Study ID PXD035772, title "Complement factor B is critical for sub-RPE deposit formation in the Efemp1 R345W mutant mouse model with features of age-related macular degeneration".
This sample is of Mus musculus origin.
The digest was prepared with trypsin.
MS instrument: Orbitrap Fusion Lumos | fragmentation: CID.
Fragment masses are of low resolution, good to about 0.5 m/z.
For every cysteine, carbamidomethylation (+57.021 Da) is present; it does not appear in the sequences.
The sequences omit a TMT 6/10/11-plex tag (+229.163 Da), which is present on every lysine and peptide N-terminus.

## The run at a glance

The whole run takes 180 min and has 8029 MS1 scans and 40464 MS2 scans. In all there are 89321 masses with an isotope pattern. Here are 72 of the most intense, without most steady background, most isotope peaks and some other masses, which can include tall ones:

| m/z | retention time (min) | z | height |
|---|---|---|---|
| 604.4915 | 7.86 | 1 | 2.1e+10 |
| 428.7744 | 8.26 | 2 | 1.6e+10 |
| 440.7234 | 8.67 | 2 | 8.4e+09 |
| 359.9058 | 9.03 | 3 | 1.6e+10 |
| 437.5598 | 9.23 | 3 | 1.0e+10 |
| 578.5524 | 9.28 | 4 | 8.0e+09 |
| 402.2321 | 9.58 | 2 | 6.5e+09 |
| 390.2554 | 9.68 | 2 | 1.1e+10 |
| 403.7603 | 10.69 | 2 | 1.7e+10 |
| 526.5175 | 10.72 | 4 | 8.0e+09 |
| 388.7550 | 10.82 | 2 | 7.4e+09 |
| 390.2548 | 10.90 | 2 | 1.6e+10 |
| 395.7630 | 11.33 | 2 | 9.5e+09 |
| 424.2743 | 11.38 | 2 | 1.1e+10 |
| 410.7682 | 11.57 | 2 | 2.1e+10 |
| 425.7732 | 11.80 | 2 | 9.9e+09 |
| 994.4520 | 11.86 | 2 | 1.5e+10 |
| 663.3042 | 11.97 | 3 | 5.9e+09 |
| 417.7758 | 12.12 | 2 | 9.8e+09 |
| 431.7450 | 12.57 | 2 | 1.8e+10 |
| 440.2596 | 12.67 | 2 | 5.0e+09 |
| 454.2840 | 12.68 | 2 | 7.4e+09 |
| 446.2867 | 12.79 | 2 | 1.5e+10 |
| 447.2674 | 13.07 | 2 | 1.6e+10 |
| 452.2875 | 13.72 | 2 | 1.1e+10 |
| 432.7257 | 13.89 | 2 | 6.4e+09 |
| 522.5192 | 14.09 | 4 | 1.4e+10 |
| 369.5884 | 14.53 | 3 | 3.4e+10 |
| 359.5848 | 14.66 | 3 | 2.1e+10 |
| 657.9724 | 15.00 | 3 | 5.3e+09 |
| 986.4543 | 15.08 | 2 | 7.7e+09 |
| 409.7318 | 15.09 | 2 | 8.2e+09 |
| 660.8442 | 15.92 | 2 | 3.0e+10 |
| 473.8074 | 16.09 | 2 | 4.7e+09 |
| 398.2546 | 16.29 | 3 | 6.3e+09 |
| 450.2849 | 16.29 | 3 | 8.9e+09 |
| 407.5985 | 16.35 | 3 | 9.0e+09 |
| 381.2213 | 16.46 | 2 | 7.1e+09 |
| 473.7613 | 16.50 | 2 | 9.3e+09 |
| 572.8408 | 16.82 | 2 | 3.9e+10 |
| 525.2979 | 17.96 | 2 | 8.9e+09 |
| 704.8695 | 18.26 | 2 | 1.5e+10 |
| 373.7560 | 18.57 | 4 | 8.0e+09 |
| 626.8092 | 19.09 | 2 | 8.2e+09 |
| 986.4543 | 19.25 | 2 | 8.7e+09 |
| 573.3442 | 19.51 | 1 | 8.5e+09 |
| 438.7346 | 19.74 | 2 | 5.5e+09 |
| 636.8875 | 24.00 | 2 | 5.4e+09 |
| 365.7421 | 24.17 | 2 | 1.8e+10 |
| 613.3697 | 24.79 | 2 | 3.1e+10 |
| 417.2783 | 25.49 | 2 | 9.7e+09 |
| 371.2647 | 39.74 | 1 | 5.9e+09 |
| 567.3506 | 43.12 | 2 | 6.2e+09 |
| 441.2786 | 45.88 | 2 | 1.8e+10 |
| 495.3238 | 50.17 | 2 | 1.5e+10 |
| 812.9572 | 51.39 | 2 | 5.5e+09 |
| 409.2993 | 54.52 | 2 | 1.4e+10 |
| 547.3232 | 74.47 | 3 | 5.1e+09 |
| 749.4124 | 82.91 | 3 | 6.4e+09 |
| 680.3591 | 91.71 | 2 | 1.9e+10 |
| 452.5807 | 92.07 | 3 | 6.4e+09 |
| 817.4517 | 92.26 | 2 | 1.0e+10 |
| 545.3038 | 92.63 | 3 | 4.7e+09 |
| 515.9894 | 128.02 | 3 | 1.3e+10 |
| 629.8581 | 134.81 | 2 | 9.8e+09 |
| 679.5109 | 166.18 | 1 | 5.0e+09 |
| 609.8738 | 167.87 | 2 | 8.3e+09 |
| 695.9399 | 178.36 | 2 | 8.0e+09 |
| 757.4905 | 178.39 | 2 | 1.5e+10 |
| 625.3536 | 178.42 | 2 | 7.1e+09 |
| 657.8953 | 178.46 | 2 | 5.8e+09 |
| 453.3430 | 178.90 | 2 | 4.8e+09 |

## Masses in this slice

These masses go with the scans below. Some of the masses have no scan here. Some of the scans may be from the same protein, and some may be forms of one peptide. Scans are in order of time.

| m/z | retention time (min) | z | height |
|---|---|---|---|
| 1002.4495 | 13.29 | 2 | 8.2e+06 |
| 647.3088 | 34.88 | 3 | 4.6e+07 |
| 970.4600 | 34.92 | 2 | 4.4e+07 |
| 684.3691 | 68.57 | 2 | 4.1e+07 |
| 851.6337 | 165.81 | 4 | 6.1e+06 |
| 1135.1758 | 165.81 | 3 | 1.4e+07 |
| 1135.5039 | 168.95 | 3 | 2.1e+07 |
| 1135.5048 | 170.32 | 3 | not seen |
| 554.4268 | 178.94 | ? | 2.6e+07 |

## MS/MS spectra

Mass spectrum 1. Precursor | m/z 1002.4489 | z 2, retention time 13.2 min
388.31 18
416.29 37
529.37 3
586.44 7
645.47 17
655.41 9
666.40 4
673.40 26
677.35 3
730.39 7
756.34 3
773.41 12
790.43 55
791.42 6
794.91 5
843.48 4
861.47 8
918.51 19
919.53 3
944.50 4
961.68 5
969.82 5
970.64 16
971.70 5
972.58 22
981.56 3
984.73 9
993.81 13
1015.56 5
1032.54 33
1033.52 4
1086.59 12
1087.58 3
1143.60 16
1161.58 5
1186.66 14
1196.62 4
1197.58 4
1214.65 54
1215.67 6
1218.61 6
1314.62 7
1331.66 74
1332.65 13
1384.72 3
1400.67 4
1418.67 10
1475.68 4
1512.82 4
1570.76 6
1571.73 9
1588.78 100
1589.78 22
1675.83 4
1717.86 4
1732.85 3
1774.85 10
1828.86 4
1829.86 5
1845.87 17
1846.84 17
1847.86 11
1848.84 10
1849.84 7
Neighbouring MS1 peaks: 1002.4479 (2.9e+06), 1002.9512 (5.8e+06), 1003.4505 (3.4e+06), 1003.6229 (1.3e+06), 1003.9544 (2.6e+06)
Peptide call: GEP[+15.9949]GSP[+15.9949]GENGAP[+15.9949]GQM[+15.9949]GP[+15.9949]R 75%
Source protein: Collagen alpha-1(I) chain (Col1a1, P11087), if the peptide is right
Explained peaks:
- 1588.78: y16
- 1331.66: y13
- 790.43: y7
- 1214.65: b11
- 416.29: b2
- 1032.54: y10
- 673.40: b5
- 972.58: b8
- 1589.78: y16 M+1
- 918.51: y9
- 388.31: a2
- 645.47: a5
- 1143.60: b10
- 1186.66: a11
- 1332.65: y13 M+1
- 993.81: prec-18(2+)
- 1086.59: b9
- 773.41: y7-17
- 1418.67: y14
- 1571.73: y16-17
- 655.41: b5-18
- 861.47: y8
- 586.44: b4
- 1314.62: y13-17
- 1218.61: y12
- 1215.67: b11 M+1
- 791.42: y7 M+1
- 1570.76: y16-18
- 794.91: y16(2+)
- 1015.56: y10-17
- 1161.58: y11
- 1829.86: b17
- 1197.58: b11-17
- 1475.68: y15
- 1033.52: y10 M+1
- 944.50: a8
- 1196.62: b11-18
- 1512.82: b14
- 1400.67: y14-18
- 666.40: y13(2+)
- 1717.86: y17
- 529.37: b3
- 1087.58: b9 M+1
- 677.35: y6
- 919.53: y9 M+1
- 1384.72: b13

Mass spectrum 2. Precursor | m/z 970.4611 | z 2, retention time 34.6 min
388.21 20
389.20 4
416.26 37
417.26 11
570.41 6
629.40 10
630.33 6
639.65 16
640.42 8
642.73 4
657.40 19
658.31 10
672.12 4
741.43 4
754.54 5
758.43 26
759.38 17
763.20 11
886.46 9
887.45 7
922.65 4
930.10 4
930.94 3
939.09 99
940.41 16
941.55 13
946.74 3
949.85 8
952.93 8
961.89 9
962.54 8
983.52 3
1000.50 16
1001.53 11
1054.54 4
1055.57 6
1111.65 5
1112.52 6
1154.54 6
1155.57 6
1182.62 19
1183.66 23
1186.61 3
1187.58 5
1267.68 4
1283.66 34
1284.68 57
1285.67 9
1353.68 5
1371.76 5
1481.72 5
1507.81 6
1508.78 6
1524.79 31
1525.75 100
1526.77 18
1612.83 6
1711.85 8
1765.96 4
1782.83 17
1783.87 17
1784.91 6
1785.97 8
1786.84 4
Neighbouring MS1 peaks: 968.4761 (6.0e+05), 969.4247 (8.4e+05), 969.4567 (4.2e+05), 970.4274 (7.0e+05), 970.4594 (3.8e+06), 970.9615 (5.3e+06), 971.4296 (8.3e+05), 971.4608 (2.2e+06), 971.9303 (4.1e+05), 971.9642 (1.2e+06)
Peptide call: GEPGSPGENGAPGQM[+15.9949]GPR 98%
Source protein: Collagen alpha-1(I) chain (Col1a1, P11087)
Explained peaks:
- 416.26: b2
- 1283.66: y13
- 1524.79: y16
- 758.43: y7
- 388.21: a2
- 1182.62: b11
- 657.40: b5
- 759.38: y7 M+1
- 1000.50: y10
- 940.41: b8
- 1001.53: y10 M+1
- 763.20: y16(2+)
- 417.26: b2 M+1
- 629.40: a5
- 658.31: b5 M+1
- 886.46: y9
- 1507.81: y16-17
- 1154.54: a11
- 1508.78: y16-17 M+1
- 570.41: b4
- 1112.52: y11-17
- 1353.68: y14-17
- 754.54: b6
- 1765.96: b17
- 741.43: y7-17
- 922.65: b8-18
- 1054.54: b9
- 983.52: y10-17
- 1186.61: y12

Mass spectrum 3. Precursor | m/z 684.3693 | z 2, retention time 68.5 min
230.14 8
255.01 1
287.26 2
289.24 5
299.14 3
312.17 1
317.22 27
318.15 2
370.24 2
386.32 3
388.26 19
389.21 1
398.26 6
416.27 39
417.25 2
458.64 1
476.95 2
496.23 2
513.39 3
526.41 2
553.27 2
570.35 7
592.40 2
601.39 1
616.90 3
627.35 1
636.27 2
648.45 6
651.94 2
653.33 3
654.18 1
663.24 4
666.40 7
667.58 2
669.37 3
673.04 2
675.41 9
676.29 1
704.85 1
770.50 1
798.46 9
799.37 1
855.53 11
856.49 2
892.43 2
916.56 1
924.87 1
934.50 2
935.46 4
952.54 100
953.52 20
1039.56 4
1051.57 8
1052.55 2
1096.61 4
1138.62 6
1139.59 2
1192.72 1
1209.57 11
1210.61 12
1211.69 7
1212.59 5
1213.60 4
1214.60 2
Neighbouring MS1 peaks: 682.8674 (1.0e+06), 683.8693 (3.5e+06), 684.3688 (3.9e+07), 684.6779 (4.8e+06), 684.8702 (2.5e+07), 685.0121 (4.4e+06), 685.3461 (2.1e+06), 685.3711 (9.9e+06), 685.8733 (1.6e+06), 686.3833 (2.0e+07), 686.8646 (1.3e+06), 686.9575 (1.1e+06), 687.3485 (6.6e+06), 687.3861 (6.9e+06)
Peptide call: SVPGPMGPSGPR 99%
Source protein: Collagen alpha-1(I) chain (Col1a1, P11087)
Explained peaks:
- 952.54: y10
- 416.27: y4 or b2
- 317.22: b1
- 953.52: y10 M+1
- 388.26: a2
- 855.53: b7 or y9
- 798.46: y8 or b6
- 675.41: prec-18(2+)
- 1051.57: y11
- 289.24: a1
- 935.46: y10-17
- 1096.61: b10
- 1039.56: b9
- 1052.55: y11 M+1

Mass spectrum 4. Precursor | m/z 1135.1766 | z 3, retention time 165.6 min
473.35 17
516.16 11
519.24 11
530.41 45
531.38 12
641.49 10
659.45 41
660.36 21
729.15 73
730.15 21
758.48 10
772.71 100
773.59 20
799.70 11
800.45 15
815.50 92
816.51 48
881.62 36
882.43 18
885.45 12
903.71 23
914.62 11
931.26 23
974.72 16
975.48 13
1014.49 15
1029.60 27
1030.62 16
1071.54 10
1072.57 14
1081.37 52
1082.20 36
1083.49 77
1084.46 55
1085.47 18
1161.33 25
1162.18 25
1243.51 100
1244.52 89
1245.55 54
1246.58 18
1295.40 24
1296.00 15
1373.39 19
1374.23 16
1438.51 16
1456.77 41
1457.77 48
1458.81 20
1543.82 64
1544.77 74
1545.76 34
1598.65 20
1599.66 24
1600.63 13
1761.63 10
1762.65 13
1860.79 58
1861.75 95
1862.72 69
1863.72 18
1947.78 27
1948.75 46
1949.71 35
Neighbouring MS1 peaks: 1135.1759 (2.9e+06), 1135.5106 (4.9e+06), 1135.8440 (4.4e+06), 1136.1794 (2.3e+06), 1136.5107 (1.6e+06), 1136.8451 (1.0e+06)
Peptide call: EGECCAFCPEEYVSPNSEDVGVEGPK 99%
Source protein: Collagen alpha-1(I) chain (Col1a1, P11087)
Explained peaks:
- 772.71: y13(2+)
- 1243.51: b8
- 815.50: y6
- 1244.52: b8 M+1
- 1083.49: b7
- 1544.77: y13 M+1
- 729.15: y12(2+)
- 1543.82: y13
- 1860.79: b13
- 1084.46: b7 M+1
- 1081.37: y18(2+)
- 816.51: y6 M+1
- 530.41: y3
- 659.45: y4
- 1456.77: y12
- 1947.78: b14
- 1029.60: y8
- 1161.33: y19(2+)
- 1599.66: b11 M+1
- 1295.40: b20(2+)
- 903.71: y15(2+)
- 931.26: b13(2+)
- 660.36: y4 M+1
- 1598.65: b11
- 1373.39: b22(2+)
- 473.35: y2
- 1030.62: y8 M+1
- 974.72: b14(2+)
- 1762.65: b12 M+1
- 531.38: y3 M+1
- 914.62: y7
- 1761.63: b12
- 641.49: y4-18
- 758.48: y5

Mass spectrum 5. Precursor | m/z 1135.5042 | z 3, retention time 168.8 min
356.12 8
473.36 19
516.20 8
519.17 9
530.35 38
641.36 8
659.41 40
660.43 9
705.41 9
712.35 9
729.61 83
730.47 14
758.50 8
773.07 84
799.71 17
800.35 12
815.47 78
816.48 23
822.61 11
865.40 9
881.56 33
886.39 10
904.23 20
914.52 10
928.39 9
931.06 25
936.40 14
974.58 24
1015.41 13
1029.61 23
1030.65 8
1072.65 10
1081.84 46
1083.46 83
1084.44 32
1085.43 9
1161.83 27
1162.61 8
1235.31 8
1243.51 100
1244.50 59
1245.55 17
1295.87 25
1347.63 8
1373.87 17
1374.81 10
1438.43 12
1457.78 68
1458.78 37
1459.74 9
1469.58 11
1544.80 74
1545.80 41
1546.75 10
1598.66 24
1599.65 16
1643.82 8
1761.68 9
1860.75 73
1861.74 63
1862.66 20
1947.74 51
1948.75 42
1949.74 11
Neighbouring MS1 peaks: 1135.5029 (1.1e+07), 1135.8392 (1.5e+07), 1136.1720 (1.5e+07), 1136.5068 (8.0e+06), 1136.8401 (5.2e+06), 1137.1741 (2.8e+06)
Relative to scan 4, this peptide measures about 0.98 Da heavier. Shared peaks include scan 4's y4, y5, y6, y7, y8, y12(2+), y13(2+) and y18(2+).
Peptide call: EGECCAFCPEEYVSPN[+0.9840]SEDVGVEGPK 95%
Source protein: Collagen alpha-1(I) chain (Col1a1, P11087)
Explained peaks:
- 1243.51: b8
- 773.07: y13(2+)
- 1083.46: b7
- 729.61: y12(2+)
- 815.47: y6
- 1544.80: y13
- 1860.75: b13
- 1457.78: y12
- 1861.74: b13 M+1
- 1244.50: b8 M+1
- 1947.74: b14
- 1081.84: y18(2+)
- 1948.75: b14 M+1
- 1545.80: y13 M+1
- 659.41: y4
- 530.35: y3
- 1458.78: y12 M+1
- 881.56: b12(2+)
- 1084.44: b7 M+1
- 1161.83: y19(2+)
- 1295.87: b20(2+)
- 931.06: b13(2+)
- 974.58: b14(2+)
- 1598.66: b11
- 1029.61: y8
- 816.48: y6 M+1
- 904.23: y15(2+)
- 473.36: y2
- 1373.87: b22(2+)
- 1599.65: b11 M+1
- 936.40: b6
- 1438.43: b23(2+)
- 822.61: y14(2+)
- 1469.58: b10
- 1072.65: y18-18(2+)
- 914.52: y7
- 1761.68: b12
- 660.43: y4 M+1
- 705.41: b4
- 865.40: b5
- 641.36: y4-18
- 1030.65: y8 M+1
- 1235.31: y20(2+)
- 758.50: y5
- 1643.82: y14

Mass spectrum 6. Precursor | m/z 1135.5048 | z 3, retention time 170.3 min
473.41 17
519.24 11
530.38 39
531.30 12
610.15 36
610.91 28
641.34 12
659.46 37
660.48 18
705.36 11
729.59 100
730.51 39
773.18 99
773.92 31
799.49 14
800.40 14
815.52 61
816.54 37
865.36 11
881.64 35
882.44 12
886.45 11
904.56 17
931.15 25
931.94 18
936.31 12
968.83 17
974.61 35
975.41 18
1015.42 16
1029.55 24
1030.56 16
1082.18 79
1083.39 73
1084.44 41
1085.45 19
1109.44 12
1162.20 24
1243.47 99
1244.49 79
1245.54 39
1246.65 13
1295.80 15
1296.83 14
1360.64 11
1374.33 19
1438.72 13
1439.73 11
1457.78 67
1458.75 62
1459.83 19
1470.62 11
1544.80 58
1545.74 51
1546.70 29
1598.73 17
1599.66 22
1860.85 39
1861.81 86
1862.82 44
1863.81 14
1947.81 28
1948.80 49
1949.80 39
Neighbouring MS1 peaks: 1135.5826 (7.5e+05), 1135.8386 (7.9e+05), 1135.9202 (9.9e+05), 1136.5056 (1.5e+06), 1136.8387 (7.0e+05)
The same precursor as scan 5. The peaks in common include that scan's y3, y4, y6, y8, y12, y12(2+), y13 and y13(2+).
Peptide call: EGECCAFCPEEYVSPN[+0.9840]SEDVGVEGPK 75%
Source protein: Collagen alpha-1(I) chain (Col1a1, P11087), if the peptide is right
Explained peaks:
- 729.59: y12(2+)
- 773.18: y13(2+)
- 1243.47: b8
- 1244.49: b8 M+1
- 1457.78: y12
- 1458.75: y12 M+1
- 815.52: y6
- 1544.80: y13
- 1545.74: y13 M+1
- 530.38: y3
- 1860.85: b13
- 659.46: y4
- 816.54: y6 M+1
- 974.61: b14(2+)
- 1947.81: b14
- 931.15: b13(2+)
- 1029.55: y8
- 660.48: y4 M+1
- 1598.73: b11
- 968.83: y16(2+)
- 473.41: y2
- 1030.56: y8 M+1
- 1295.80: b20(2+)
- 531.30: y3 M+1
- 936.31: b6
- 641.34: y4-18
- 865.36: b5
- 705.36: b4
- 1360.64: y11

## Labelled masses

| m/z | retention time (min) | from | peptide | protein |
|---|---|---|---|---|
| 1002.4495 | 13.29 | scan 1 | GEP[+15.9949]GSP[+15.9949]GENGAP[+15.9949]GQM[+15.9949]GP[+15.9949]R (uncertain) | Col1a1, if the peptide is right |
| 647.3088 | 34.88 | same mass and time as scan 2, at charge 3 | GEPGSPGENGAPGQM[+15.9949]GPR | Col1a1 |
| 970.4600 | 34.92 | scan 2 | GEPGSPGENGAPGQM[+15.9949]GPR | Col1a1 |
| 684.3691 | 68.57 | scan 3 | SVPGPMGPSGPR | Col1a1 |
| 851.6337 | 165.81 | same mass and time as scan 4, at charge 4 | EGECCAFCPEEYVSPNSEDVGVEGPK | Col1a1 |
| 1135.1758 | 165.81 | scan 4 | EGECCAFCPEEYVSPNSEDVGVEGPK | Col1a1 |
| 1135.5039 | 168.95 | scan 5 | EGECCAFCPEEYVSPN[+0.9840]SEDVGVEGPK | Col1a1 |
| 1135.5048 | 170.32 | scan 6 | EGECCAFCPEEYVSPN[+0.9840]SEDVGVEGPK (uncertain) | Col1a1, if the peptide is right |
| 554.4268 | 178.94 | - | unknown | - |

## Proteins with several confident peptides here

- Scans 2, 3, 4 and 5: 3 peptides of Collagen alpha-1(I) chain (Col1a1, P11087). These scans cover residues 79-104, 165-176 and 276-293 of its 1453 residues. Scans 1 and 6 may belong here too.